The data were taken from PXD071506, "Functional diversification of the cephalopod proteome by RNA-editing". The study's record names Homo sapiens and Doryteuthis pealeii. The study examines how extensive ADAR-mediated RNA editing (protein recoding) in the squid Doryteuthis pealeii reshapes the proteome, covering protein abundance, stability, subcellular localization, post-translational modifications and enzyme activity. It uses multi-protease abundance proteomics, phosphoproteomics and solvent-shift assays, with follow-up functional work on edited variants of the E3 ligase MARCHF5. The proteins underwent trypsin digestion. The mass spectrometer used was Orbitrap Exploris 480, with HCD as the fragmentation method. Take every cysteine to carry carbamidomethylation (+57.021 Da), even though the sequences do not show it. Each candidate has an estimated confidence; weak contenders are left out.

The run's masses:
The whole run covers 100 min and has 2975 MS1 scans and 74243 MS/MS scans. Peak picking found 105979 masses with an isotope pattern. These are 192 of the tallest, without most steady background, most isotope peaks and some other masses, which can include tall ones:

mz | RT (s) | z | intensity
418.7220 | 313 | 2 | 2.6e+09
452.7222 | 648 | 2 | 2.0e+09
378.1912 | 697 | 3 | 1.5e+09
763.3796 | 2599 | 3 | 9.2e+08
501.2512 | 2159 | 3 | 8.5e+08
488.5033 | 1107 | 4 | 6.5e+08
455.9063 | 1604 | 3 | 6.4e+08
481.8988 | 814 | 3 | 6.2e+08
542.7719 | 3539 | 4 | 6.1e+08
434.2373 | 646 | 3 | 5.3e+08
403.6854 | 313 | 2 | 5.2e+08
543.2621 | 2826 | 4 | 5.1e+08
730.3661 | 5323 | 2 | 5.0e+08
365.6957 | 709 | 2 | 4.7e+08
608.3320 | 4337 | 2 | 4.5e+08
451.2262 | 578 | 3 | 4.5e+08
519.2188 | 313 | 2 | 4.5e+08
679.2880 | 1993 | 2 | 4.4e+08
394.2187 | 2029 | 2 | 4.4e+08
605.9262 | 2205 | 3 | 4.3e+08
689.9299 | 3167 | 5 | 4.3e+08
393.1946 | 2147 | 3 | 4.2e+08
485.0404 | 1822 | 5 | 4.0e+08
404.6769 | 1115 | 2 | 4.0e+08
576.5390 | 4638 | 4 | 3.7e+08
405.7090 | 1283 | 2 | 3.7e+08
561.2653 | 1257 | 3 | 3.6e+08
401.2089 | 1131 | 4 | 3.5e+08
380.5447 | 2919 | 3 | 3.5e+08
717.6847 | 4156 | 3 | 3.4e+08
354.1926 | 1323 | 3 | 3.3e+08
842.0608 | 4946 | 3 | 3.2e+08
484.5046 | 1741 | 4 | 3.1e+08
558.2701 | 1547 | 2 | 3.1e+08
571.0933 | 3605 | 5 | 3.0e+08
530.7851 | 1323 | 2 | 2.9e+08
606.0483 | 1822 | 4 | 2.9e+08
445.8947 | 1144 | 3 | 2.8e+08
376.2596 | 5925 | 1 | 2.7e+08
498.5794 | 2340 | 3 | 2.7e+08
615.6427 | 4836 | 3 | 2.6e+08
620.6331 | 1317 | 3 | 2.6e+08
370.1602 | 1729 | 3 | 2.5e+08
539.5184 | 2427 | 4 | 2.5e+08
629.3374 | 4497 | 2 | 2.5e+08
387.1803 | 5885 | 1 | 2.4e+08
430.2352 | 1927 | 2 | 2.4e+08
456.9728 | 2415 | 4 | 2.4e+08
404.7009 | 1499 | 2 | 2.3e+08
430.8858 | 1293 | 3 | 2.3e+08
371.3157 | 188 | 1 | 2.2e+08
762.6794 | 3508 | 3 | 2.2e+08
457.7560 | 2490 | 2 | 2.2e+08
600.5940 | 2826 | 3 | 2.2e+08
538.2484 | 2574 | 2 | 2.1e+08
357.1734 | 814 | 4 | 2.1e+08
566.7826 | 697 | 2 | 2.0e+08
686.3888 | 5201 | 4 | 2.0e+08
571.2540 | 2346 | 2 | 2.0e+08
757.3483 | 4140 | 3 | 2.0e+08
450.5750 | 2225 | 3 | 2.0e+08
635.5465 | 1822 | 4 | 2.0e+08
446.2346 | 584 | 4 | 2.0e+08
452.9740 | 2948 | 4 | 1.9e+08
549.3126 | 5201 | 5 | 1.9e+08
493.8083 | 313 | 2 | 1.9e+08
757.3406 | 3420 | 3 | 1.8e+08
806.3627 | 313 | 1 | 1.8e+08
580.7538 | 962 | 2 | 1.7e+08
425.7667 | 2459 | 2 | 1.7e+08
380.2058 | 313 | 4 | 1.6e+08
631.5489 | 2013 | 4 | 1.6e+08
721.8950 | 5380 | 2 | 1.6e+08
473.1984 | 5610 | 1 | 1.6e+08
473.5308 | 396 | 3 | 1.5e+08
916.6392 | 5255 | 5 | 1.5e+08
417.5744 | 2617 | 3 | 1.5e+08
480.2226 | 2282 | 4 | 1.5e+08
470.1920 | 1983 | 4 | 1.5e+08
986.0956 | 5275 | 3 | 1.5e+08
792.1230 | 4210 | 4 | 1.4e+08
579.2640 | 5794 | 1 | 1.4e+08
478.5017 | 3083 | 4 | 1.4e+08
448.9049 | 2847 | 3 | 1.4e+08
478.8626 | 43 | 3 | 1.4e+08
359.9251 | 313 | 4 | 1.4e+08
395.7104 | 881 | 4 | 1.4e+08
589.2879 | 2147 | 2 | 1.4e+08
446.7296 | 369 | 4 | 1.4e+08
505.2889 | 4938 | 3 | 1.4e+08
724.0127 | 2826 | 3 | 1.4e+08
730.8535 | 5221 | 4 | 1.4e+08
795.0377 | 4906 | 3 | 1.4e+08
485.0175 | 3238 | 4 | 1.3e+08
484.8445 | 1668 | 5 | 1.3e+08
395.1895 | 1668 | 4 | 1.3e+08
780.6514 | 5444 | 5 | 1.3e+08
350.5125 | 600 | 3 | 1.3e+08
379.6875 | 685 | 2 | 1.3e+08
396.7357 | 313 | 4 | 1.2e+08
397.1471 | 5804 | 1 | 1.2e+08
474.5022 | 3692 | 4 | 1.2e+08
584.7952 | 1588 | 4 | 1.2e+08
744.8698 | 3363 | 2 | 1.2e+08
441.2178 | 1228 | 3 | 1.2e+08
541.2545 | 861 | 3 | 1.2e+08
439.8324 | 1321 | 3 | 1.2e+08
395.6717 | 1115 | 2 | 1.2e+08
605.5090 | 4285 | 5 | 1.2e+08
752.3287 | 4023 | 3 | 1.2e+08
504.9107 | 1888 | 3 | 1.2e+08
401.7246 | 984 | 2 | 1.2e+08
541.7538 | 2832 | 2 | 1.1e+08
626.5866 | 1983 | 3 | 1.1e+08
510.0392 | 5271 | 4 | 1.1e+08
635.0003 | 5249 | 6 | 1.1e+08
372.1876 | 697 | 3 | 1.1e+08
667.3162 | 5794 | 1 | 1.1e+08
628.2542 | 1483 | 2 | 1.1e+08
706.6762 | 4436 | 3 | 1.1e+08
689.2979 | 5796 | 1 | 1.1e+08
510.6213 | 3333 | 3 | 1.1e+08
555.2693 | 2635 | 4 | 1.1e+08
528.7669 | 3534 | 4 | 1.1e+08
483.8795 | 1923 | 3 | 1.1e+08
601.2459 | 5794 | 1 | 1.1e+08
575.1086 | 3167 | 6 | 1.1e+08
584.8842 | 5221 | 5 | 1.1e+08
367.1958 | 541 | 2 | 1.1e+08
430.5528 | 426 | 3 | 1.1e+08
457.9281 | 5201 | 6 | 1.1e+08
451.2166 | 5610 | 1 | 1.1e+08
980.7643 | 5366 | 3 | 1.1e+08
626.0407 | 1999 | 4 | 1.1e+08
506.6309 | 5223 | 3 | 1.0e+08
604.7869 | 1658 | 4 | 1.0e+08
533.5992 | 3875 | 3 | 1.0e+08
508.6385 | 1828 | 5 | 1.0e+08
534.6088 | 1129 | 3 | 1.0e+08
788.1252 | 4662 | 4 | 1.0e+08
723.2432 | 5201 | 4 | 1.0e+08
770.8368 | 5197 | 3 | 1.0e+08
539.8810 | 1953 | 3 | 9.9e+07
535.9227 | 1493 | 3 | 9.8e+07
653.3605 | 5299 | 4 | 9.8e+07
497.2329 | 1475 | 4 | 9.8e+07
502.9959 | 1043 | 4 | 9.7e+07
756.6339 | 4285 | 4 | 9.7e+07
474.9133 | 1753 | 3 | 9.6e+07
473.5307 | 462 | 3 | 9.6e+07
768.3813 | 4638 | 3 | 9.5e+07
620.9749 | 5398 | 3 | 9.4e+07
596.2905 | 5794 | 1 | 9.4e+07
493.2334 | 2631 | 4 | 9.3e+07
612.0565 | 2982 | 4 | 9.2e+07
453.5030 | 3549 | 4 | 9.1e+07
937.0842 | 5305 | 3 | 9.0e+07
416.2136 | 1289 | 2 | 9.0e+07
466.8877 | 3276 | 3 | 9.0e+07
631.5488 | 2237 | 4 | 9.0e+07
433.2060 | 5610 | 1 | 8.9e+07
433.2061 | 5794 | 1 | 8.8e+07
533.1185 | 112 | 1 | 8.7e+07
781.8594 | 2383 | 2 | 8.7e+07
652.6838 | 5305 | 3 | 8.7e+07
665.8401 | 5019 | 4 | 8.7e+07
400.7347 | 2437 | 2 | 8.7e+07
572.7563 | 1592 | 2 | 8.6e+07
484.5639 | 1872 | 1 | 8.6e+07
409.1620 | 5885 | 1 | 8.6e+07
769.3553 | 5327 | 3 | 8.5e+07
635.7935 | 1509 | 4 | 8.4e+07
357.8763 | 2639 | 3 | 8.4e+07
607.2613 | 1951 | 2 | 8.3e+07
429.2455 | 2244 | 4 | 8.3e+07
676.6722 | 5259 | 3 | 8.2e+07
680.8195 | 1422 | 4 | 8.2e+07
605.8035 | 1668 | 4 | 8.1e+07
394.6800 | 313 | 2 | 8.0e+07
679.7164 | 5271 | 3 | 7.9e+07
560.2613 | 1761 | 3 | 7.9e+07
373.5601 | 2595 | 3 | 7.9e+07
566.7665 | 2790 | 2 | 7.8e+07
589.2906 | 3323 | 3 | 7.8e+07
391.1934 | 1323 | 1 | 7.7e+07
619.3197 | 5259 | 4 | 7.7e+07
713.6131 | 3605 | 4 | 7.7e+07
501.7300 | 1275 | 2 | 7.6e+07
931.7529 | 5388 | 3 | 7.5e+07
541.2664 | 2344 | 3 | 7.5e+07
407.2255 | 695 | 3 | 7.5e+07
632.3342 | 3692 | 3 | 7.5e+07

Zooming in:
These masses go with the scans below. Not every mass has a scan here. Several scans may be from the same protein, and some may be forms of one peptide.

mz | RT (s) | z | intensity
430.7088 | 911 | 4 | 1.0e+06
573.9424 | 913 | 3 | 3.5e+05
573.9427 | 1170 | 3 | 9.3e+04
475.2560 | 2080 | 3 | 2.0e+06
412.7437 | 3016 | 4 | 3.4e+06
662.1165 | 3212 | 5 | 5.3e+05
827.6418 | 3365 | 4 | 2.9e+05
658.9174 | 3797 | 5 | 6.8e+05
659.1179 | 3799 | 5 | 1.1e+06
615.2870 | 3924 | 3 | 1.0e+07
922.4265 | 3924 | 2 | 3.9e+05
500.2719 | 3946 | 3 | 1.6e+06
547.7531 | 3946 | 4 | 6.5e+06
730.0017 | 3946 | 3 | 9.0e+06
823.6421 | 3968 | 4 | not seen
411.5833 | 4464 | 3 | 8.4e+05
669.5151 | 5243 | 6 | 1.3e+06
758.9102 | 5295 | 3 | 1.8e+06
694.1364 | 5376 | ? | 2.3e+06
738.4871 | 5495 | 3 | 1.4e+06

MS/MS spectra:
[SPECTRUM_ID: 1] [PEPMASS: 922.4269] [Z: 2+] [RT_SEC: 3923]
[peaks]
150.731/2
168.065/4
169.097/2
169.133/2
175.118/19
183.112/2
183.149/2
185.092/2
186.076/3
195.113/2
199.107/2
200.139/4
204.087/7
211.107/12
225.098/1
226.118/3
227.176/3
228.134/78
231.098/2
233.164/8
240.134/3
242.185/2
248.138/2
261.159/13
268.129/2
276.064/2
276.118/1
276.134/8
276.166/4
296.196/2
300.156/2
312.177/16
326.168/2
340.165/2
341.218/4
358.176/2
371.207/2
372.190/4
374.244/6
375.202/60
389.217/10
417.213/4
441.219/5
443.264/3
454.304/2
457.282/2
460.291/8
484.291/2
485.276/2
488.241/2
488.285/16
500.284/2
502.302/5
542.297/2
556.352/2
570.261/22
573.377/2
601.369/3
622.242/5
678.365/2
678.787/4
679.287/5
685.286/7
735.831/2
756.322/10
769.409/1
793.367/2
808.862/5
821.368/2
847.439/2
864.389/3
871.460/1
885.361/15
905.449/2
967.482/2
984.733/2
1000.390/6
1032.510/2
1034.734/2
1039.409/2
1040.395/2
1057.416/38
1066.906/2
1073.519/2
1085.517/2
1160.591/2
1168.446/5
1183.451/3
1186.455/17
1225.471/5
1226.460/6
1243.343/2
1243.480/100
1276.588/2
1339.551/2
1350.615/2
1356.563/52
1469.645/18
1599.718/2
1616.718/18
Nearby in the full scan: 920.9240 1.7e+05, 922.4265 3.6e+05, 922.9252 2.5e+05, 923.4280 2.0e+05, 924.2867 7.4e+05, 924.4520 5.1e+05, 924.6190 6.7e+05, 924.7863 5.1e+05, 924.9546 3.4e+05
Best candidate: VQFLLGEGDEADEEHR
Confidence: 99%
Source protein: Anion exchange protein (Q8I8G6, Doryteuthis pealeii)
Fragment annotation: 1243.480 is y_11; 228.134 is b_2; 375.202 is b_3; 1356.563 is y_12; 1057.416 is y_9; 570.261 is y_4; 175.118 is y_1; 1469.645 is y_13; 1616.718 is y_14; 1186.455 is y_10; 312.177 is y_2; 488.285 is b_4; 885.361 is y_7; 261.159 is int(FL); 211.107 is b_2-NH3; 389.217 is int(QFL); 756.322 is y_6; 276.134 is int(QF); 233.164 is int(FL-CO); 460.291 is a_4; 685.286 is y_5; 1000.390 is y_8; 1226.460 is y_11-NH3; 374.244 is int(FLL); 502.302 is int(QFLL); 679.287 is y_12(2+) 13C; 808.862 is y_14(2+); 441.219 is y_3; 1168.446 is y_10-H2O; 622.242 is y_11(2+); 1225.471 is y_11-H2O; 678.787 is y_12(2+); 200.139 is a_2; 601.369 is b_5; 227.176 is int(LL); 573.377 is a_5; 1040.395 is y_9-NH3; 358.176 is b_3-NH3; 1039.409 is y_9-H2O; 248.138 is int(QF-CO); 300.156 is int(LGE)

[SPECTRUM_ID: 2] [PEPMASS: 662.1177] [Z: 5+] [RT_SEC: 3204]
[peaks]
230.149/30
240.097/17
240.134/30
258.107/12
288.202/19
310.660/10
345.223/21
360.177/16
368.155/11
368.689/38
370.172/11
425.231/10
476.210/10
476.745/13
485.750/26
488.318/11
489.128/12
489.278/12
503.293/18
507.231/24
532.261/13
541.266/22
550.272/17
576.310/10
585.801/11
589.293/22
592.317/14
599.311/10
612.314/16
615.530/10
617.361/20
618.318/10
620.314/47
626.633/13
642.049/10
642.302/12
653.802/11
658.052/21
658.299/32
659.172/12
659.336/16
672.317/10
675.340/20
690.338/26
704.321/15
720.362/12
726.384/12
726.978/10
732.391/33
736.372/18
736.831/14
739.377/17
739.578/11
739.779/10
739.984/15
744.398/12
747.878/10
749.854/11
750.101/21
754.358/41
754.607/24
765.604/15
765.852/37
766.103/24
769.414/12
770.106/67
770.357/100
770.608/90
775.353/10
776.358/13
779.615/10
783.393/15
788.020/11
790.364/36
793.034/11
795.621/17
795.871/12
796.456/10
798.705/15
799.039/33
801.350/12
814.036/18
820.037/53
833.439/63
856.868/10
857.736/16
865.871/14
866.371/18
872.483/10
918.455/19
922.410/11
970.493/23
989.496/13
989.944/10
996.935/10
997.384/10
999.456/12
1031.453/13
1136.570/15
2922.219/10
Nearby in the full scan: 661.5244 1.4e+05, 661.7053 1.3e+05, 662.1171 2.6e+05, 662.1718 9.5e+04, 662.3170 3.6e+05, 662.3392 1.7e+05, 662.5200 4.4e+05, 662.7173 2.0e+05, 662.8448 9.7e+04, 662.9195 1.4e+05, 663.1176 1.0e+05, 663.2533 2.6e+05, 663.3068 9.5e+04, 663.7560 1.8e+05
Best candidate: KTPGSGAHLPNGKAM(+15.99)LEEEEDEHTDETLVR
Confidence: 99%
Source protein: Anion exchange protein (Q8I8G6, Doryteuthis pealeii)
Fragment annotation: 833.439 is y_7; 820.037 is y_21(3+); 368.689 is b_8(2+); 732.391 is y_6; 230.149 is b_2; 485.750 is y_8(2+); 507.231 is int(PGSGAH); 970.493 is y_8; 541.266 is y_9-H2O(2+); 617.361 is y_5; 736.372 is b_8; 866.371 is y_14(2+) 13C; 550.272 is y_9(2+); 857.736 is y_22(3+); 612.314 is b_18(3+); 360.177 is b_8-NH3(2+); 736.831 is y_12(2+); 865.871 is y_14(2+); 476.745 is y_8-H2O(2+); 1031.453 is y_17(2+); 801.350 is y_13(2+); 999.456 is y_17-CH4SO(2+); 488.318 is y_4; 922.410 is y_15(2+); 368.155 is int(EHT); 370.172 is int(PGSGA); 425.231 is b_9(2+); 599.311 is b_7; 856.868 is y_14-H2O(2+)

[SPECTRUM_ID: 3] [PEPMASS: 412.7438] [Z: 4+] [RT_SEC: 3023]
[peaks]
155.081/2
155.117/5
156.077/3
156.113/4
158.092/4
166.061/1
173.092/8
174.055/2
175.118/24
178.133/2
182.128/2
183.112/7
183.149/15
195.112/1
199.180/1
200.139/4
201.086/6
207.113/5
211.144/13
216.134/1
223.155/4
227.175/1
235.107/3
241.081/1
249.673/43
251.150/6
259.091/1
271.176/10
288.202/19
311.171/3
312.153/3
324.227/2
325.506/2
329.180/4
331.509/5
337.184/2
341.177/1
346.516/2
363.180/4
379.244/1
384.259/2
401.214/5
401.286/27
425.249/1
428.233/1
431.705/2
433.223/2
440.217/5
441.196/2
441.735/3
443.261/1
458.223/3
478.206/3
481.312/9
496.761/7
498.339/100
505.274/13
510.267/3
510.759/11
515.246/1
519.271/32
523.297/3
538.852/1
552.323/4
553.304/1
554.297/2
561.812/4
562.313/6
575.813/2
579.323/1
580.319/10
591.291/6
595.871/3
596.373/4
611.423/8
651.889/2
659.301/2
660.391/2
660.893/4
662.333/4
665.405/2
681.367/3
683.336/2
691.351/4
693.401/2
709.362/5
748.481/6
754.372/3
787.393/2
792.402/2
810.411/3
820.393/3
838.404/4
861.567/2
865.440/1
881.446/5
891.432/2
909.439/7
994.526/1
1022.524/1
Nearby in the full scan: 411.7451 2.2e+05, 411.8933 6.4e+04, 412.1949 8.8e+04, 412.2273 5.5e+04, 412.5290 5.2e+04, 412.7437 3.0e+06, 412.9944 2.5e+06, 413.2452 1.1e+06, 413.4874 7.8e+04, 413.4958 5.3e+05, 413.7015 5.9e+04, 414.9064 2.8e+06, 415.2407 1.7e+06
Best candidate: KAEEGGSKLHLPIIR
Confidence: 99%
Source protein: Anion exchange protein (Q8I8G6, Doryteuthis pealeii)
Fragment annotation: 498.339 is y_4; 249.673 is y_4(2+); 519.271 is b_10(2+); 401.286 is y_3; 175.118 is y_1; 288.202 is y_2; 183.149 is int(LP-CO); 211.144 is int(LP); 510.759 is b_10-NH3(2+); 271.176 is y_2-NH3; 481.312 is y_4-NH3; 173.092 is int(AE-CO); 611.423 is y_5; 183.112 is b_2-NH3; 201.086 is int(AE); 251.150 is int(LH); 748.481 is y_6; 440.217 is b_4-H2O; 200.139 is b_2; 329.180 is b_3; 158.092 is y_1-NH3; 223.155 is int(LH-CO); 596.373 is y_11(2+) 13C; 510.267 is b_10-H2O(2+); 458.223 is b_4; 441.735 is b_9-H2O(2+); 595.871 is y_11(2+); 312.153 is b_3-NH3; 311.171 is b_3-H2O; 575.813 is b_11(2+); 324.227 is int(LPI); 182.128 is b_2-H2O; 861.567 is y_7; 659.301 is b_7; 384.259 is y_3-NH3; 346.516 is b_10(3+); 441.196 is b_4-NH3; 787.393 is b_8; 660.391 is y_12(2+); 216.134 is int(SK); 227.175 is int(II); 379.244 is int(KLH); 241.081 is int(EE-H2O); 515.246 is b_5; 259.091 is int(EE); 538.852 is y_9(2+); 199.180 is int(II-CO)

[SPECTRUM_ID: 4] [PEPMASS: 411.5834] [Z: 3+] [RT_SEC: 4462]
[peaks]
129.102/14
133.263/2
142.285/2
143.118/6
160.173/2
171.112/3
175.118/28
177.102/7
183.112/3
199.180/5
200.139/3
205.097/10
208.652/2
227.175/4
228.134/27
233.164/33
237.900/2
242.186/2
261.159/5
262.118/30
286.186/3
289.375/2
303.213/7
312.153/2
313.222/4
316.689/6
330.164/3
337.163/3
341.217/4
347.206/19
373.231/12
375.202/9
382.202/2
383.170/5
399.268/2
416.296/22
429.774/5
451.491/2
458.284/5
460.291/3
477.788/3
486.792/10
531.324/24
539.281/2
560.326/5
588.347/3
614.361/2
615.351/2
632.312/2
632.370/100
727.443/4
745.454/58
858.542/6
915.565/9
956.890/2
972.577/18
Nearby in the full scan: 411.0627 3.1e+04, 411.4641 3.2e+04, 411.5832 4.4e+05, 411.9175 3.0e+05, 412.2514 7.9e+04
Best candidate: IFGGLITDIKR
Confidence: 99%
Source protein: Anion exchange protein (Q8I8G6, Doryteuthis pealeii)
Fragment annotation: 632.370 is y_5; 745.454 is y_6; 233.164 is a_2; 262.118 is int(FGG); 175.118 is y_1; 228.134 is int(GGL); 531.324 is y_4; 416.296 is y_3; 347.206 is a_4; 972.577 is y_9; 373.231 is y_6(2+); 205.097 is int(FG); 486.792 is y_9(2+); 915.565 is y_8; 375.202 is b_4; 177.102 is int(FG-CO); 303.213 is y_2; 143.118 is int(GL-CO); 316.689 is y_5(2+); 858.542 is y_7; 560.326 is y_10(2+); 261.159 is b_2; 429.774 is y_7(2+); 199.180 is int(LI-CO); 458.284 is y_8(2+); 341.217 is int(GGLI); 727.443 is y_6-H2O; 227.175 is int(LI); 200.139 is y_3-NH3(2+); 477.788 is y_9-H2O(2+); 286.186 is y_2-NH3; 330.164 is int(ITD); 171.112 is int(GL); 399.268 is y_3-NH3; 614.361 is y_5-H2O; 208.652 is y_3(2+); 242.186 is int(IK); 615.351 is y_5-NH3; 312.153 is int(ITD-H2O)

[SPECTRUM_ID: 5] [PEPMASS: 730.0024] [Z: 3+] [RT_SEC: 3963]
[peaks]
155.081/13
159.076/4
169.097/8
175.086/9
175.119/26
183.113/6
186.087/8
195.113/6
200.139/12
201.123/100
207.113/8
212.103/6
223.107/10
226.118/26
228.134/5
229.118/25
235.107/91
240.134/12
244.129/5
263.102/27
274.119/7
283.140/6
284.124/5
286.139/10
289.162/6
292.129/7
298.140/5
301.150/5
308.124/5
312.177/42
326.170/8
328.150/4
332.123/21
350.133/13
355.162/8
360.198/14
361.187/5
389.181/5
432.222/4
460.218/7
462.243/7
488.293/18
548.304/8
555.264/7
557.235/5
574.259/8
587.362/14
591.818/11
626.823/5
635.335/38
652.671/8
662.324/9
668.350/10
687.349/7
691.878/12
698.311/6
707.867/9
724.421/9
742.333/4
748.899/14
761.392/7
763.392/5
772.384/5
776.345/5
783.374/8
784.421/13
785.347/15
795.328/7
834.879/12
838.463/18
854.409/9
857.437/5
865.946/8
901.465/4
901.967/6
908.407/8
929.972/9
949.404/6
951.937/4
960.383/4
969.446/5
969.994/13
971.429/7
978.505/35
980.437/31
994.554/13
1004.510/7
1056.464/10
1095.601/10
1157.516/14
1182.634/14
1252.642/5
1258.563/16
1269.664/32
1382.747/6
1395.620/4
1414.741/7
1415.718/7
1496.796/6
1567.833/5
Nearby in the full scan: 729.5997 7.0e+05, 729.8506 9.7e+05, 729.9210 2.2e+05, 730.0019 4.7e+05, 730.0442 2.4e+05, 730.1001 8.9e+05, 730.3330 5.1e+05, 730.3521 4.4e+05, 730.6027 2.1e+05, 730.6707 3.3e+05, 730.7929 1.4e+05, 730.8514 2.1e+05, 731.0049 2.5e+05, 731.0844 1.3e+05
Best candidate: DLGSFVSSHTTSDADIQDHR
Confidence: 99%
Source protein: Anion exchange protein (Q8I8G6, Doryteuthis pealeii)
Fragment annotation: 201.123 is a_2; 312.177 is y_2; 980.437 is y_18(2+); 175.119 is y_1; 229.118 is b_2; 1258.563 is y_11; 785.347 is y_14(2+); 1157.516 is y_10; 834.879 is y_15(2+); 286.139 is b_3; 1056.464 is y_9; 668.350 is y_5; 854.409 is y_7; 783.374 is y_6; 355.162 is b_4-H2O; 908.407 is y_16(2+); 971.429 is y_18-H2O(2+); 555.264 is y_4; 292.129 is int(GSF); 274.119 is int(GSF-H2O); 698.311 is y_12(2+); 776.345 is y_14-H2O(2+); 969.446 is y_8; 1395.620 is y_12; 951.937 is y_17(2+)

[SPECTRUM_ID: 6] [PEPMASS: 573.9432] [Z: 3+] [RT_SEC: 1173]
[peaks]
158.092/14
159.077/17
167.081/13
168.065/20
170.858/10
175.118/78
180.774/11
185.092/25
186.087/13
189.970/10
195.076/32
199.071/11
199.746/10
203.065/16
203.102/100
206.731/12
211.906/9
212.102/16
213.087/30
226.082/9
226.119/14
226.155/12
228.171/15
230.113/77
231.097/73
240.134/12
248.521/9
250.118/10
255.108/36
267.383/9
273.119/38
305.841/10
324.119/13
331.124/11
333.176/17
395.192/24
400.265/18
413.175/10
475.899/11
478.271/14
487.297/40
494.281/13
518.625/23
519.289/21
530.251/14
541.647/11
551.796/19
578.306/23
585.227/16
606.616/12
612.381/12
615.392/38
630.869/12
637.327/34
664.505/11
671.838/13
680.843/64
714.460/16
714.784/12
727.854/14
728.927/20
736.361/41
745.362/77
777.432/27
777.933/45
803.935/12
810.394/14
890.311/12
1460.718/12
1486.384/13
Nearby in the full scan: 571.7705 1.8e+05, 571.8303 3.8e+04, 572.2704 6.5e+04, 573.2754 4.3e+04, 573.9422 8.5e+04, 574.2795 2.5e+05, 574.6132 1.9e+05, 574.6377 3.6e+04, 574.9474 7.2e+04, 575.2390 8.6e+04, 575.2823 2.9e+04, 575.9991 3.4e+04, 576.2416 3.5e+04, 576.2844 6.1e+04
Best candidate: TEESGNN(+0.98)SDAVKSPKR
Confidence: 90%
Also possible: TEESGN(+0.98)NSDAVKSPKR (5%)
The fragments leave the site open.
Source protein: Anion exchange protein (Q8I8G6, Doryteuthis pealeii)
Fragment annotation, assuming the first: 203.102 is a_2; 175.118 is y_1; 745.362 is y_14(2+); 231.097 is b_2; 680.843 is y_13(2+); 736.361 is y_14-H2O(2+); 487.297 is y_4; 615.392 is y_5; 637.327 is y_12(2+); 213.087 is b_2-H2O; 185.092 is int(SP); 551.796 is y_10(2+); 400.265 is y_3; 203.065 is int(N(+0.98)S); 714.460 is y_6; 228.171 is int(VK); 158.092 is y_1-NH3; 494.281 is y_9(2+); 167.081 is int(SP-H2O); 671.838 is y_13-H2O(2+); 226.155 is int(PK)

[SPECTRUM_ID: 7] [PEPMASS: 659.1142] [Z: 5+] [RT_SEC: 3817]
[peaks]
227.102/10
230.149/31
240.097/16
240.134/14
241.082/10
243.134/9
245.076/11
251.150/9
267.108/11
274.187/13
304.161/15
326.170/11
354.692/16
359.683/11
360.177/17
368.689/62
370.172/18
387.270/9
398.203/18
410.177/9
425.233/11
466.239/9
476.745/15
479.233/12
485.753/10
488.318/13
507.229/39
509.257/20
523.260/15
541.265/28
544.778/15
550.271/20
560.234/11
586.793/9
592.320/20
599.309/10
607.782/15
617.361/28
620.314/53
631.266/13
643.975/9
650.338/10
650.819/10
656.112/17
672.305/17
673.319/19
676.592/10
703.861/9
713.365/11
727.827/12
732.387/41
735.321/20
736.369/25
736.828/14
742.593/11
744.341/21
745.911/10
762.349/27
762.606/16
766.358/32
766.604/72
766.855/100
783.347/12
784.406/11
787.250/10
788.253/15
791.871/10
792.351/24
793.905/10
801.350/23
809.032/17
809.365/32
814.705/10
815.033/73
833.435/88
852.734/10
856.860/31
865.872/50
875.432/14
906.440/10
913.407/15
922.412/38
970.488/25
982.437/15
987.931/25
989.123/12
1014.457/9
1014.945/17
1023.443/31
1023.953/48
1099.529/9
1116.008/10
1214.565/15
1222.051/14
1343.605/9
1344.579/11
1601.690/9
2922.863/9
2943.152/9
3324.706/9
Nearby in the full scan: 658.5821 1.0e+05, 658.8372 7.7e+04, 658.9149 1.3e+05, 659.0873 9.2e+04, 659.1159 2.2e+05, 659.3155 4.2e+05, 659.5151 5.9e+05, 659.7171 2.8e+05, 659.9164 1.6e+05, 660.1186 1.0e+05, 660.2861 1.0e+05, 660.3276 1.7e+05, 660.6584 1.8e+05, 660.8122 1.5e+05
Compared with scan 2, the neutral mass is about 15.02 Da lighter. Shared peaks include scan 2's y_7, y_8, y_8(2+), y_9(2+), y_12(2+), y_13(2+), y_14(2+) and y_15(2+). Shifted by that mass, divided by the ion's charge: that scan's y_21(3+) to 815.033, y_22(3+) to 852.734.
Best candidate: KTPGSGAHLPN(+0.98)GKAMLEEEEDEHTDETLVR
Confidence: 98%
Source protein: Anion exchange protein (Q8I8G6, Doryteuthis pealeii)
Fragment annotation: 833.435 is y_7; 815.033 is y_21(3+); 368.689 is b_8(2+); 865.872 is y_14(2+); 1023.953 is y_17(2+) 13C; 732.387 is y_6; 507.229 is int(PGSGAH); 922.412 is y_15(2+); 230.149 is b_2; 856.860 is y_14-H2O(2+); 1023.443 is y_17(2+); 617.361 is y_5; 541.265 is y_9-H2O(2+); 987.931 is y_16(2+); 736.369 is b_8; 970.488 is y_8; 792.351 is y_13-H2O(2+); 801.350 is y_13(2+); 744.341 is y_19(3+); 550.271 is y_9(2+); 398.203 is int(PN(+0.98)GK); 370.172 is int(PGSGA); 360.177 is b_8-NH3(2+); 672.305 is y_11(2+); 1014.945 is y_17-NH3(2+); 607.782 is y_10(2+); 1214.565 is y_10; 476.745 is y_8-H2O(2+); 913.407 is y_15-H2O(2+); 1222.051 is y_21(2+); 736.828 is y_12(2+); 488.318 is y_4; 274.187 is y_2; 727.827 is y_12-H2O(2+); 989.123 is y_27(3+); 245.076 is int(ED); 359.683 is b_8-H2O(2+); 267.108 is int(EH); 425.233 is b_9(2+); 326.170 is int(LPN(+0.98)); 599.309 is b_7; 485.753 is y_8(2+); 650.338 is b_14-H2O(2+); 1116.008 is y_19(2+); 852.734 is y_22(3+); 1343.605 is y_11; 243.134 is int(LE); 387.270 is y_3; 1601.690 is y_13; 251.150 is int(HL); 1099.529 is y_9

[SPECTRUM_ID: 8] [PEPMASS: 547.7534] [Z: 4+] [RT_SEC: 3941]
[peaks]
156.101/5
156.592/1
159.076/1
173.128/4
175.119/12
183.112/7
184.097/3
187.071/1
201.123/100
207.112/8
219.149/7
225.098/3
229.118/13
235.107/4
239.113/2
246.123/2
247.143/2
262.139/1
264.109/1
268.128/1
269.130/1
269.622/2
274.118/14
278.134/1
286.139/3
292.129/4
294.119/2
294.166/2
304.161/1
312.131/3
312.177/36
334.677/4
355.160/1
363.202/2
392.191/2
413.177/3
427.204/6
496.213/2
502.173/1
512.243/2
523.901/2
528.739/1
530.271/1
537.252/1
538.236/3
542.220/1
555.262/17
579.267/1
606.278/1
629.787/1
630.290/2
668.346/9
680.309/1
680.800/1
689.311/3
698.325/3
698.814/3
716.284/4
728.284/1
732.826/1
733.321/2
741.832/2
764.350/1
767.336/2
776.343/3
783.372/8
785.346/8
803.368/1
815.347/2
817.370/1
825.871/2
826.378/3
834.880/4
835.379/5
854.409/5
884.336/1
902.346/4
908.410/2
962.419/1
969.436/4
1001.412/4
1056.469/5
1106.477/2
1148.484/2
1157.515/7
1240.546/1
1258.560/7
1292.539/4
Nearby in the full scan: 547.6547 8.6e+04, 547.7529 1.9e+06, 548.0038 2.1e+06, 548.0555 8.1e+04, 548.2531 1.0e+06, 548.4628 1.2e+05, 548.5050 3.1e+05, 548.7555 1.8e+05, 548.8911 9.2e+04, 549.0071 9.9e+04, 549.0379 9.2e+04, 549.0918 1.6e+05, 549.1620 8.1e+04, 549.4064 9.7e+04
Same neutral mass as scan 5, at another charge and at about the same time. The peaks in common include scan 5's y_7, y_8, y_9, y_10, y_11, y_14(2+), y_15(2+) and y_16(2+).
Best candidate: DLGSFVSSHTTSDADIQDHR
Confidence: 99%
Source protein: Anion exchange protein (Q8I8G6, Doryteuthis pealeii)
Fragment annotation: 201.123 is a_2; 312.177 is y_2; 555.262 is y_4; 274.118 is int(GSF-H2O); 229.118 is b_2; 175.119 is y_1; 668.346 is y_5; 207.112 is int(SF-CO); 785.346 is y_14(2+); 783.372 is y_6; 1157.515 is y_10; 1258.560 is y_11; 219.149 is int(FV-CO); 427.204 is y_3; 854.409 is y_7; 835.379 is y_15(2+) 13C; 1056.469 is y_9; 292.129 is int(GSF); 334.677 is y_5(2+); 834.880 is y_15(2+); 969.436 is y_8; 235.107 is int(SF); 225.098 is int(SH); 538.236 is y_4-NH3; 689.311 is y_12-H2O(2+); 286.139 is b_3; 826.378 is y_15-H2O(2+) 13C; 776.343 is y_14-H2O(2+); 312.131 is int(SSH); 413.177 is int(SSHT); 239.113 is int(HT); 294.119 is int(SSH-H2O); 741.832 is y_13(2+); 825.871 is y_15-H2O(2+); 247.143 is int(FV); 392.191 is y_6(2+); 523.901 is y_14(3+); 733.321 is y_13-NH3(2+); 908.410 is y_16(2+); 269.622 is y_4-NH3(2+); 294.166 is y_2-H2O; 1240.546 is y_11-H2O; 269.130 is y_4-H2O(2+); 629.787 is y_11(2+); 278.134 is y_4(2+); 159.076 is int(DA-CO); 537.252 is y_4-H2O; 156.592 is y_2(2+); 579.267 is y_10(2+); 187.071 is int(DA); 355.160 is b_4-H2O; 732.826 is y_13-H2O(2+); 528.739 is y_9(2+); 268.128 is b_3-H2O; 817.370 is b_16(2+)

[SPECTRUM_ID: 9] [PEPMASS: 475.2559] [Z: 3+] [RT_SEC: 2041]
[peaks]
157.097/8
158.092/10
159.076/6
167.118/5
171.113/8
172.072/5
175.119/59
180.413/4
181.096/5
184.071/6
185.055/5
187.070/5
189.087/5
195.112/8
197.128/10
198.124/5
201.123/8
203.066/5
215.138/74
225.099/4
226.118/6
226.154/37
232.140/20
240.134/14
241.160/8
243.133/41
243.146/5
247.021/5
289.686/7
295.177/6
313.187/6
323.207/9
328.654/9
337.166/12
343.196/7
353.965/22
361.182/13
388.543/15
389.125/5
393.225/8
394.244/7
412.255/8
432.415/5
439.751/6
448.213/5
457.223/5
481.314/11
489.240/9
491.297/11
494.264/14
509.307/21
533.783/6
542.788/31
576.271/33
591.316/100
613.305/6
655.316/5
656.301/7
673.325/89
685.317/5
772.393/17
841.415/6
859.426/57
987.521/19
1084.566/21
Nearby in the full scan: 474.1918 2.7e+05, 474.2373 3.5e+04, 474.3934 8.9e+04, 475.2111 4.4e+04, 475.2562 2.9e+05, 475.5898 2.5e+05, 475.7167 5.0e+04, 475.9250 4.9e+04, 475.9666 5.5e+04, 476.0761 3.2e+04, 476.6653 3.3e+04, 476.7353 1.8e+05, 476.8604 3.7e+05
Best candidate: IEPPKSVPSQEGR
Confidence: 99%
Source protein: Anion exchange protein (Q8I8G6, Doryteuthis pealeii)
Fragment annotation: 591.316 is y_11(2+); 673.325 is y_6; 215.138 is a_2; 175.119 is y_1; 859.426 is y_8; 243.133 is b_2; 226.154 is int(PK); 576.271 is y_5; 542.788 is y_10(2+); 1084.566 is y_10; 509.307 is int(PPKSV); 232.140 is y_2; 987.521 is y_9; 772.393 is y_7; 494.264 is y_9(2+); 361.182 is y_3; 337.166 is y_6(2+); 158.092 is y_1-NH3; 197.128 is int(VP); 489.240 is y_4; 328.654 is y_6-NH3(2+); 323.207 is int(PPK); 195.112 is int(PP); 412.255 is int(PKSV); 656.301 is y_6-NH3; 841.415 is y_8-H2O; 533.783 is y_10-H2O(2+); 159.076 is int(EG-CO); 313.187 is int(PKS); 295.177 is int(PKS-H2O); 181.096 is y_3(2+); 187.070 is int(EG); 655.316 is y_6-H2O; 167.118 is int(PP-CO)

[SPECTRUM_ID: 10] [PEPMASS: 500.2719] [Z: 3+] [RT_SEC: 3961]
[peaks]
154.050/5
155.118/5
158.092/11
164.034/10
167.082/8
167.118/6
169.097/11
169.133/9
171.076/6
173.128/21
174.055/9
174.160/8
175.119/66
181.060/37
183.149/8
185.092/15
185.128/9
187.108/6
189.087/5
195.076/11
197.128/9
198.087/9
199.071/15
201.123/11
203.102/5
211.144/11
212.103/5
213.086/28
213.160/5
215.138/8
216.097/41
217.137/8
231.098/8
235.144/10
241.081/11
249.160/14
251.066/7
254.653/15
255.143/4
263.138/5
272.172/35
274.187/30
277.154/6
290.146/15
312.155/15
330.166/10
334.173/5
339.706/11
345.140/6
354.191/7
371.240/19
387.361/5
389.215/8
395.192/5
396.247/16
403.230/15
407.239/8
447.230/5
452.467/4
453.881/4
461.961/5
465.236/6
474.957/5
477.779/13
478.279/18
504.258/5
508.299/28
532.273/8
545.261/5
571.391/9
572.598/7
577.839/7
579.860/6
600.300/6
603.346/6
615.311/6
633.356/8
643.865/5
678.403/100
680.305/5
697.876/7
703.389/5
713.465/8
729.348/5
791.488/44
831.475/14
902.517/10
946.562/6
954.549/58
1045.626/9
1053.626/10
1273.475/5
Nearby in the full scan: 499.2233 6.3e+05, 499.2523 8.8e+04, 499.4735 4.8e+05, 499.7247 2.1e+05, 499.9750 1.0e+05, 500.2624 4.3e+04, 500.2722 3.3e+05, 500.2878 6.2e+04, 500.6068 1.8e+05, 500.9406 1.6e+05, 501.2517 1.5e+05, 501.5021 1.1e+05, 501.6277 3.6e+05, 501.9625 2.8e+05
Best candidate: SQETVYIGLHVPR
Confidence: 99%
Source protein: Anion exchange protein (Q8I8G6, Doryteuthis pealeii)
Fragment annotation: 678.403 is y_6; 175.119 is y_1; 954.549 is y_8; 791.488 is y_7; 216.097 is b_2; 272.172 is y_2; 213.086 is int(ET-H2O); 508.299 is y_4; 173.128 is int(TV-CO); 371.240 is y_3; 396.247 is y_7(2+); 312.155 is int(ETV-H2O); 199.071 is b_2-NH3; 254.653 is y_4(2+); 249.160 is int(YI-CO); 477.779 is y_8(2+); 158.092 is y_1-NH3; 201.123 is int(TV); 339.706 is y_6(2+); 330.166 is int(ETV); 235.144 is int(VY-CO); 1053.626 is y_9; 169.133 is int(VP-CO); 197.128 is int(VP); 198.087 is b_2-H2O; 407.239 is int(GLHV); 231.098 is int(ET); 633.356 is y_11-H2O(2+); 577.839 is y_10(2+); 697.876 is y_12-NH3(2+); 345.140 is b_3; 277.154 is int(YI); 334.173 is int(YIG); 545.261 is b_5; 203.102 is int(ET-CO); 263.138 is int(VY); 255.143 is y_2-NH3

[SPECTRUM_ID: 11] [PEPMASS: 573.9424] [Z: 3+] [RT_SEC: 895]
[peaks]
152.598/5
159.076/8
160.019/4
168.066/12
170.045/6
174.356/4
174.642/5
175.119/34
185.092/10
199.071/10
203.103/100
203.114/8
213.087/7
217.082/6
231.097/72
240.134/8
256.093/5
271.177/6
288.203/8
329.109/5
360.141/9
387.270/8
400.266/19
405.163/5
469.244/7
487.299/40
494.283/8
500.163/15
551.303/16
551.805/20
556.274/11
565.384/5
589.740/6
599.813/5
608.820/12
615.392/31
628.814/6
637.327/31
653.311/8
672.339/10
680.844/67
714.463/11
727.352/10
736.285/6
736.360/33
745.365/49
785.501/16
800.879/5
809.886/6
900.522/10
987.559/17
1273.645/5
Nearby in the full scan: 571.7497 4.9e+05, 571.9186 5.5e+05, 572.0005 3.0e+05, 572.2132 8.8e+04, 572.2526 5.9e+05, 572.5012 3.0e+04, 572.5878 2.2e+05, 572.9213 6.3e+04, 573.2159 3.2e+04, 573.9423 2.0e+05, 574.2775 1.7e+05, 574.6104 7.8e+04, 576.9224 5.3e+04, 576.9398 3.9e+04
The same precursor as scan 6, but 5 min earlier. A modification may sit on another residue here, which would move the fragments between the two sites. Shared peaks include scan 6's y_3, y_4, y_5, y_6, y_9(2+), y_12(2+), y_13(2+) and y_14(2+).
Best candidate: TEESGN(+0.98)NSDAVKSPKR
Confidence: 75%
Also possible: TEESGNN(+0.98)SDAVKSPKR (20%)
The fragments leave the site open.
Source protein: Anion exchange protein (Q8I8G6, Doryteuthis pealeii)
Fragment annotation, assuming the first: 203.103 is a_2; 231.097 is b_2; 680.844 is y_13(2+); 745.365 is y_14(2+); 487.299 is y_4; 175.119 is y_1; 736.360 is y_14-H2O(2+); 615.392 is y_5; 637.327 is y_12(2+); 551.805 is y_10(2+) 13C; 400.266 is y_3; 987.559 is y_9; 785.501 is y_7; 551.303 is y_10(2+); 608.820 is y_11(2+); 714.463 is y_6; 185.092 is int(SP); 199.071 is int(ES-H2O); 900.522 is y_8; 360.141 is b_3; 494.283 is y_9(2+); 213.087 is b_2-H2O; 217.082 is int(ES); 809.886 is y_15(2+); 628.814 is y_12-NH3(2+); 599.813 is y_11-H2O(2+); 800.879 is y_15-H2O(2+); 1273.645 is y_12

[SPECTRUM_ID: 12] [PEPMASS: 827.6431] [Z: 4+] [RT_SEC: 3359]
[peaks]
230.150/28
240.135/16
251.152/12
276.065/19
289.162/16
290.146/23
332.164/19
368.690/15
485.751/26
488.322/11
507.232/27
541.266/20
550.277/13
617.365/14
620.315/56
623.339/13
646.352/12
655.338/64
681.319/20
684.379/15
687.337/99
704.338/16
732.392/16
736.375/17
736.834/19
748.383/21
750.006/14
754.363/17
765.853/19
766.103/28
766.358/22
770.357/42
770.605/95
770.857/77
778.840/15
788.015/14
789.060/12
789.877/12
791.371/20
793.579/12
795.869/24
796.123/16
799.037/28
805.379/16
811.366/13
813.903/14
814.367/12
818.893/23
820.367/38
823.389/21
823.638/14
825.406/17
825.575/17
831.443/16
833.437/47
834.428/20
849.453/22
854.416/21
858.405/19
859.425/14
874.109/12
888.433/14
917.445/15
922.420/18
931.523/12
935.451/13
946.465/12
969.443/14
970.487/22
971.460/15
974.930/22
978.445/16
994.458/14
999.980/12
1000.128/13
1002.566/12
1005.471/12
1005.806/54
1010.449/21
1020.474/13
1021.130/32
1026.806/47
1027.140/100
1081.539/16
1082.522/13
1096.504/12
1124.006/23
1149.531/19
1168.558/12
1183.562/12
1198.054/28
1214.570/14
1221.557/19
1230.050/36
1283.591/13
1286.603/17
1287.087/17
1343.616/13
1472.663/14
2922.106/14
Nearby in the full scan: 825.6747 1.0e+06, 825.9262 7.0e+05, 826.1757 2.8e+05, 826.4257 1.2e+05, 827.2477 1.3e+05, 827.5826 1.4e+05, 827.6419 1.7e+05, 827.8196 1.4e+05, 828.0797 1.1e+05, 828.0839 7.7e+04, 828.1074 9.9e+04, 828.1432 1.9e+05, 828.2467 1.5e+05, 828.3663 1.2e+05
Relative to scan 2, the neutral mass is about 0.99 Da heavier. The peaks in common include that scan's y_5, y_6, y_7, y_8, y_8(2+), y_9(2+), y_12(2+) and y_15(2+). Moved by the same mass, divided by the ion's charge: that scan's y_21(3+) to 820.367.
Best candidate: KTPGSGAHLPN(+0.98)GKAM(+15.99)LEEEEDEHTDETLVR
Confidence: 60%
Also possible: KTPGSGAHLPNGKAM(+15.99)LEEEEDEHTDETLVR as its M+1 isotope (35%)
A deamidated peptide is hard to tell from a heavier isotope of the unmodified one.
Source protein: Anion exchange protein (Q8I8G6, Doryteuthis pealeii)
Fragment annotation, assuming the first: 1027.140 is y_28(3+) 13C; 770.605 is y_28(4+) 13C; 770.857 is y_28(4+) 13C2; 1026.806 is y_28(3+); 833.437 is y_7; 770.357 is y_28(4+); 820.367 is y_21(3+); 1230.050 is y_21(2+); 230.150 is b_2; 1198.054 is y_21-CH4SO(2+); 507.232 is int(PGSGAH); 485.751 is y_8(2+); 1124.006 is y_19(2+); 849.453 is b_9; 970.487 is y_8; 823.389 is parent-NH3(4+); 541.266 is y_9-H2O(2+); 1221.557 is y_21-NH3(2+); 736.834 is y_12(2+); 332.164 is int(AM(+15.99)L); 922.420 is y_15(2+); 1286.603 is y_22(2+); 736.375 is b_8; 1081.539 is y_9-H2O; 831.443 is b_9-H2O; 732.392 is y_6; 368.690 is b_8(2+); 617.365 is y_5; 788.015 is y_20(3+); 994.458 is y_27(3+); 823.638 is parent-NH3(4+) 13C; 1214.570 is y_10; 1472.663 is y_12; 550.277 is y_9(2+); 1343.616 is y_11; 1082.522 is y_9-NH3; 1096.504 is b_21-NH3(2+); 488.322 is y_4

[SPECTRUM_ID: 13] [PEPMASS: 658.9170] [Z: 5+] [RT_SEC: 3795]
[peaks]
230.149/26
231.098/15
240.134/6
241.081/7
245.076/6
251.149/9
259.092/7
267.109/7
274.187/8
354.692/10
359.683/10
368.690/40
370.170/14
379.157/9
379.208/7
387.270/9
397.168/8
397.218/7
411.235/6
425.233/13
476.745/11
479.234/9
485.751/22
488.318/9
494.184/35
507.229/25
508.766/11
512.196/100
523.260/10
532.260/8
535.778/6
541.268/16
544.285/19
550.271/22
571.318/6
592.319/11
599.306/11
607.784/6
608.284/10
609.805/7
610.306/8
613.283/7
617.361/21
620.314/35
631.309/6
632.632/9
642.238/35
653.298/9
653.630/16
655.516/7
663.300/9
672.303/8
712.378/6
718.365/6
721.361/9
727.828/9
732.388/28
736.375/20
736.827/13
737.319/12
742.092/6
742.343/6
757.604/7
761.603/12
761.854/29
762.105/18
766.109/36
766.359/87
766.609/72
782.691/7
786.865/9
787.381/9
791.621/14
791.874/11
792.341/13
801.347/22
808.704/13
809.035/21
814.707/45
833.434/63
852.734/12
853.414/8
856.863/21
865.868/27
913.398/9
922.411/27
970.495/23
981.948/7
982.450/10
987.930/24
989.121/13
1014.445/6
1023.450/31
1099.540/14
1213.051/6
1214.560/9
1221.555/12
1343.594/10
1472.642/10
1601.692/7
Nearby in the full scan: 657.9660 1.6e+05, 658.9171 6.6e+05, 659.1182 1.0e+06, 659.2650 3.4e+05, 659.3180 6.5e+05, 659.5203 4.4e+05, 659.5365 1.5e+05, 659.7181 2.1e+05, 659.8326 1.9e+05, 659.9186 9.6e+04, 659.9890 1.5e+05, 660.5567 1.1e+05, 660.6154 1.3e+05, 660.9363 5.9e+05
Relative to scan 7, this peptide measures about 0.99 Da lighter. Shared peaks include that scan's y_11(2+), y_12(2+), y_13, y_13(2+), y_14(2+), y_15(2+), y_16(2+) and y_17(2+). Moved by the same mass, divided by the ion's charge: that scan's y_21(2+) to 1221.555, y_21(3+) to 814.707.
Best candidate: KTPGSGAHLPNGKAMLEEEEDEHTDETLVR
Confidence: 99%
Source protein: Anion exchange protein (Q8I8G6, Doryteuthis pealeii)
Fragment annotation: 833.434 is y_7; 814.707 is y_21(3+); 368.690 is b_8(2+); 1023.450 is y_17(2+); 732.388 is y_6; 865.868 is y_14(2+); 922.411 is y_15(2+); 230.149 is b_2; 507.229 is int(PGSGAH); 987.930 is y_16(2+); 970.495 is y_8; 550.271 is y_9(2+); 485.751 is y_8(2+); 801.347 is y_13(2+); 617.361 is y_5; 856.863 is y_14-H2O(2+); 736.375 is b_8; 541.268 is y_9-H2O(2+); 231.098 is int(ET); 1099.540 is y_9; 370.170 is int(PGSGA); 792.341 is y_13-H2O(2+); 736.827 is y_12(2+); 425.233 is b_9(2+); 1221.555 is y_21(2+); 476.745 is y_8-H2O(2+); 1343.594 is y_11; 359.683 is b_8-H2O(2+); 1472.642 is y_12; 387.270 is y_3; 663.300 is y_11-H2O(2+); 488.318 is y_4; 727.828 is y_12-H2O(2+); 251.149 is int(HL); 1214.560 is y_10; 913.398 is y_15-H2O(2+); 672.303 is y_11(2+); 274.187 is y_2; 397.218 is int(PNGK); 241.081 is int(EE-H2O); 267.109 is int(EH); 379.208 is int(GAHL); 655.516 is parent-NH3(5+); 1601.692 is y_13; 259.092 is int(EE); 245.076 is int(ED); 1014.445 is y_17-H2O(2+); 607.784 is y_10(2+); 718.365 is b_8-H2O; 1213.051 is y_21-NH3(2+)

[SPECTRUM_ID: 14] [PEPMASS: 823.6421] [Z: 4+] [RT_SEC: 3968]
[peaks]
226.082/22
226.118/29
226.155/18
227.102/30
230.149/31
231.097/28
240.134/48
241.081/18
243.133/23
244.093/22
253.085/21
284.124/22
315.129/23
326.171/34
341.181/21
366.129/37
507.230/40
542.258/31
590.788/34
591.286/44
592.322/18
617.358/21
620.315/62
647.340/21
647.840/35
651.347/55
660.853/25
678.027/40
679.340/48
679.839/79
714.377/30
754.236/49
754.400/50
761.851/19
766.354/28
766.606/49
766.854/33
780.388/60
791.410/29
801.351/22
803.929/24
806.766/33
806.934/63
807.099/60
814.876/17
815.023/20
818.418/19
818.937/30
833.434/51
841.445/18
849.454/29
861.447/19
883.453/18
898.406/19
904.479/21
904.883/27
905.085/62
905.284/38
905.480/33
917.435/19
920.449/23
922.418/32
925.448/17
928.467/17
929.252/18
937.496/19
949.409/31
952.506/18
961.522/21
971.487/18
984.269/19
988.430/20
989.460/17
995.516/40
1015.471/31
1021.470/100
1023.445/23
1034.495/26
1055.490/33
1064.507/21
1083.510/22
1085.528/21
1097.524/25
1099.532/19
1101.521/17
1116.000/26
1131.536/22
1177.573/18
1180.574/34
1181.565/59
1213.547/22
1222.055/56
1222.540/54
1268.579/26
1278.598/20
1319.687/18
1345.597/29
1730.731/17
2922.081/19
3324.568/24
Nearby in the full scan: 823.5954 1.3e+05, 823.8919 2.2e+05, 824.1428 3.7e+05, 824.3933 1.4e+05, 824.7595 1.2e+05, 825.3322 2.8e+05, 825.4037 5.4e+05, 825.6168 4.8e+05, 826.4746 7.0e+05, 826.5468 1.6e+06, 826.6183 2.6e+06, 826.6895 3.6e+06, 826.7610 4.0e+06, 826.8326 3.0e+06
Same neutral mass as scan 7, at another charge, but 3 min later. Shared peaks include that scan's y_7, y_9, y_13(2+), y_15(2+), y_17(2+), y_19(2+), y_21(2+) and y_21(3+).
Best candidate: KTPGSGAHLPN(+0.98)GKAMLEEEEDEHTDETLVR
Confidence: 85%
Source protein: Anion exchange protein (Q8I8G6, Doryteuthis pealeii)
Fragment annotation: 1021.470 is y_28(3+); 1222.055 is y_21(2+); 833.434 is y_7; 766.606 is y_28(4+) 13C; 766.854 is y_28(4+) 13C2; 922.418 is y_15(2+); 230.149 is b_2; 714.377 is y_6-H2O; 849.454 is b_9; 766.354 is y_28(4+); 1116.000 is y_19(2+); 1023.445 is y_17(2+); 1213.547 is y_21-NH3(2+); 801.351 is y_13(2+); 617.358 is y_5; 1278.598 is y_22(2+); 815.023 is y_21(3+); 1099.532 is y_9; 898.406 is y_23(3+); 1730.731 is y_14; 1101.521 is b_12-NH3

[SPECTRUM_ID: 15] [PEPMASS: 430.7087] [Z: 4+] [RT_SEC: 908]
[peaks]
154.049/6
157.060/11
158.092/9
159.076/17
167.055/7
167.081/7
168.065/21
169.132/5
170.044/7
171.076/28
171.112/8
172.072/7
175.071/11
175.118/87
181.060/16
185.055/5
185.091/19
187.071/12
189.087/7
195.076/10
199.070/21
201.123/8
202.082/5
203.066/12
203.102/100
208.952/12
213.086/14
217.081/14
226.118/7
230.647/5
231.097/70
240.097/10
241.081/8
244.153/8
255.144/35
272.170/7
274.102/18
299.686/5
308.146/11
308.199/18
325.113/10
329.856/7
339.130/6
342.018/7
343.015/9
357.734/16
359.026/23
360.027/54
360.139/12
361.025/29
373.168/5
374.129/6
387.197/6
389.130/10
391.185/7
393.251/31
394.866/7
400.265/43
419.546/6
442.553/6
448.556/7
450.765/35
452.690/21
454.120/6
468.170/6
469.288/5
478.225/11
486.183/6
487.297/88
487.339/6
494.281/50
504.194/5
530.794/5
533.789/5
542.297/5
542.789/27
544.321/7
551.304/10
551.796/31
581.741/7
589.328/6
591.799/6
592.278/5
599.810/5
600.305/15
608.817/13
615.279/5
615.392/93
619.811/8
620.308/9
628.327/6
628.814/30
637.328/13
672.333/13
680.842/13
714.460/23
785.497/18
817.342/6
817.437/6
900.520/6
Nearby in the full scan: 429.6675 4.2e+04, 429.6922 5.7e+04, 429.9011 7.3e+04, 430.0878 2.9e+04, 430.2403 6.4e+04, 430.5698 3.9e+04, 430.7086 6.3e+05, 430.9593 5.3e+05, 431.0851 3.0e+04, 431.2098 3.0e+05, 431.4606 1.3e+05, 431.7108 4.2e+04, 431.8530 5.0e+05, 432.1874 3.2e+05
The same neutral mass as scan 6, at another charge, but 4 min earlier. The peaks in common include scan 6's y_3, y_4, y_5, y_6, y_9(2+), y_10(2+), y_12(2+) and y_13(2+).
Best candidate: TEESGNN(+0.98)SDAVKSPKR
Confidence: 75%
Also possible: TEESGN(+0.98)NSDAVKSPKR (25%)
The fragments leave the site open.
Source protein: Anion exchange protein (Q8I8G6, Doryteuthis pealeii)
Fragment annotation, assuming the first: 203.102 is a_2; 615.392 is y_5; 487.297 is y_4; 175.118 is y_1; 231.097 is b_2; 494.281 is y_9(2+); 400.265 is y_3; 450.765 is y_8(2+); 551.796 is y_10(2+); 393.251 is y_7(2+); 628.814 is y_12-NH3(2+); 542.789 is y_10-H2O(2+); 714.460 is y_6; 199.070 is int(ES-H2O); 185.091 is int(SP); 274.102 is int(ESG); 785.497 is y_7; 308.199 is y_5(2+); 159.076 is int(DA-CO); 357.734 is y_6(2+); 600.305 is y_11-NH3(2+); 213.086 is b_2-H2O; 217.081 is int(ES); 680.842 is y_13(2+); 608.817 is y_11(2+); 672.333 is y_13-NH3(2+); 637.328 is y_12(2+); 203.066 is int(N(+0.98)S); 360.139 is b_3; 187.071 is int(DA); 175.071 is int(N(+0.98)S-CO); 389.130 is int(N(+0.98)SDA); 158.092 is y_1-NH3; 244.153 is y_4(2+); 171.112 is int(AV); 189.087 is int(ES-CO); 172.072 is int(GN); 329.856 is y_9(3+); 167.081 is int(SP-H2O); 486.183 is b_5-H2O; 900.520 is y_8; 374.129 is int(SGNN(+0.98)); 628.327 is y_12-H2O(2+); 504.194 is b_5; 373.168 is int(SDAV); 469.288 is y_4-H2O; 299.686 is y_5-NH3(2+); 185.055 is int(N(+0.98)S-H2O); 599.810 is y_11-H2O(2+)

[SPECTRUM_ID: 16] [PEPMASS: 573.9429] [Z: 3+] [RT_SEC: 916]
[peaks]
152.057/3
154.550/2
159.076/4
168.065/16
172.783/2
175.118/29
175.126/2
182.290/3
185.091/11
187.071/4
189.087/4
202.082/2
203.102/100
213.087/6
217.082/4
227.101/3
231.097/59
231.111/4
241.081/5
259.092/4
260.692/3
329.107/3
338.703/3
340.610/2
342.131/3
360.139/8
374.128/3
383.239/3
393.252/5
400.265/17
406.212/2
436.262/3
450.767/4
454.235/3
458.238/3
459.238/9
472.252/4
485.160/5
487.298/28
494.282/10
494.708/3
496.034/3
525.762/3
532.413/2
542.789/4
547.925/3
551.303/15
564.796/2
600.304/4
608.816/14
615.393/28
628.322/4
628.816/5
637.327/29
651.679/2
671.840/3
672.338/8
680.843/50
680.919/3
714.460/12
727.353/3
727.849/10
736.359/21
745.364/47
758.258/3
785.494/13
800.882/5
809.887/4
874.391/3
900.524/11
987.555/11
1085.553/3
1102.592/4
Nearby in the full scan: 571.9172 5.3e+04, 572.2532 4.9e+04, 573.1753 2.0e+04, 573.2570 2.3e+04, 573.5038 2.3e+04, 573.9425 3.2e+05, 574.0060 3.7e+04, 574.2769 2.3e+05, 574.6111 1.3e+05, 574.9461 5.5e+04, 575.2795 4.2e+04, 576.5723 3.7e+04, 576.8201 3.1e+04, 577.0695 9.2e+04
The same precursor as scan 6, but 4 min earlier. A modification may sit on another residue here, which would move the fragments between the two sites. Shared peaks include that scan's y_3, y_4, y_5, y_6, y_9(2+), y_12(2+), y_13(2+) and y_14(2+).
Best candidate: TEESGN(+0.98)NSDAVKSPKR
Confidence: 60%
Also possible: TEESGNN(+0.98)SDAVKSPKR (35%)
The fragments leave the site open.
Source protein: Anion exchange protein (Q8I8G6, Doryteuthis pealeii)
Fragment annotation, assuming the first: 203.102 is a_2; 231.097 is b_2; 680.843 is y_13(2+); 745.364 is y_14(2+); 637.327 is y_12(2+); 175.118 is y_1; 615.393 is y_5; 487.298 is y_4; 736.359 is y_14-H2O(2+); 400.265 is y_3; 551.303 is y_10(2+); 608.816 is y_11(2+); 785.494 is y_7; 714.460 is y_6; 987.555 is y_9; 185.091 is int(SP); 900.524 is y_8; 494.282 is y_9(2+); 360.139 is b_3; 213.087 is b_2-H2O; 393.252 is y_7(2+); 800.882 is y_15-H2O(2+); 241.081 is int(EE-H2O); 628.816 is y_12-NH3(2+); 159.076 is int(DA-CO); 189.087 is int(ES-CO); 187.071 is int(DA); 450.767 is y_8(2+); 809.887 is y_15(2+); 628.322 is y_12-H2O(2+); 542.789 is y_10-NH3(2+); 259.092 is int(EE); 217.082 is int(ES); 600.304 is y_11-NH3(2+); 342.131 is b_3-H2O; 671.840 is y_13-H2O(2+); 374.128 is int(SGN(+0.98)N); 454.235 is y_13(3+); 383.239 is y_3-NH3; 202.082 is int(NS)

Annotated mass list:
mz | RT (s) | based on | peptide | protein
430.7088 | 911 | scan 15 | TEESGNN(+0.98)SDAVKSPKR (site uncertain) | Anion exchange protein (Q8I8G6)
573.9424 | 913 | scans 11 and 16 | TEESGN(+0.98)NSDAVKSPKR (site uncertain) | Anion exchange protein (Q8I8G6)
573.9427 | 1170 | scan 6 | TEESGNN(+0.98)SDAVKSPKR (site uncertain) | Anion exchange protein (Q8I8G6)
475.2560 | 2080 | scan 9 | IEPPKSVPSQEGR | Anion exchange protein (Q8I8G6)
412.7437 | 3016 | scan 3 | KAEEGGSKLHLPIIR | Anion exchange protein (Q8I8G6)
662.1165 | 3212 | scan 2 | KTPGSGAHLPNGKAM(+15.99)LEEEEDEHTDETLVR | Anion exchange protein (Q8I8G6)
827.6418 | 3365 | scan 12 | KTPGSGAHLPN(+0.98)GKAM(+15.99)LEEEEDEHTDETLVR (uncertain) | Anion exchange protein (Q8I8G6)
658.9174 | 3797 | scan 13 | KTPGSGAHLPNGKAMLEEEEDEHTDETLVR | Anion exchange protein (Q8I8G6)
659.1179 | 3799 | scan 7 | KTPGSGAHLPN(+0.98)GKAMLEEEEDEHTDETLVR | Anion exchange protein (Q8I8G6)
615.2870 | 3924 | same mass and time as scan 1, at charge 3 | VQFLLGEGDEADEEHR | Anion exchange protein (Q8I8G6)
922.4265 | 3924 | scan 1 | VQFLLGEGDEADEEHR | Anion exchange protein (Q8I8G6)
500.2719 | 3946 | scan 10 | SQETVYIGLHVPR | Anion exchange protein (Q8I8G6)
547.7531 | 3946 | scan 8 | DLGSFVSSHTTSDADIQDHR | Anion exchange protein (Q8I8G6)
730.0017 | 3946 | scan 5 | DLGSFVSSHTTSDADIQDHR | Anion exchange protein (Q8I8G6)
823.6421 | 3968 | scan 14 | KTPGSGAHLPN(+0.98)GKAMLEEEEDEHTDETLVR | Anion exchange protein (Q8I8G6)
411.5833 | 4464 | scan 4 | IFGGLITDIKR | Anion exchange protein (Q8I8G6)
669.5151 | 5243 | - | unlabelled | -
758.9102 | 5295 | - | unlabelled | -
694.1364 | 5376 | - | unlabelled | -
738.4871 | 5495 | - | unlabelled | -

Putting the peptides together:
- Scans 1, 2, 3, 4, 5, 6, 7, 8, 9, 10, 11, 12, 13, 14, 15 and 16: 8 peptides of Anion exchange protein (Q8I8G6, Doryteuthis pealeii). These scans cover residues 17-49, 93-108, 225-239, 431-473, 477-487 and 1146-1161 of its 1198 residues.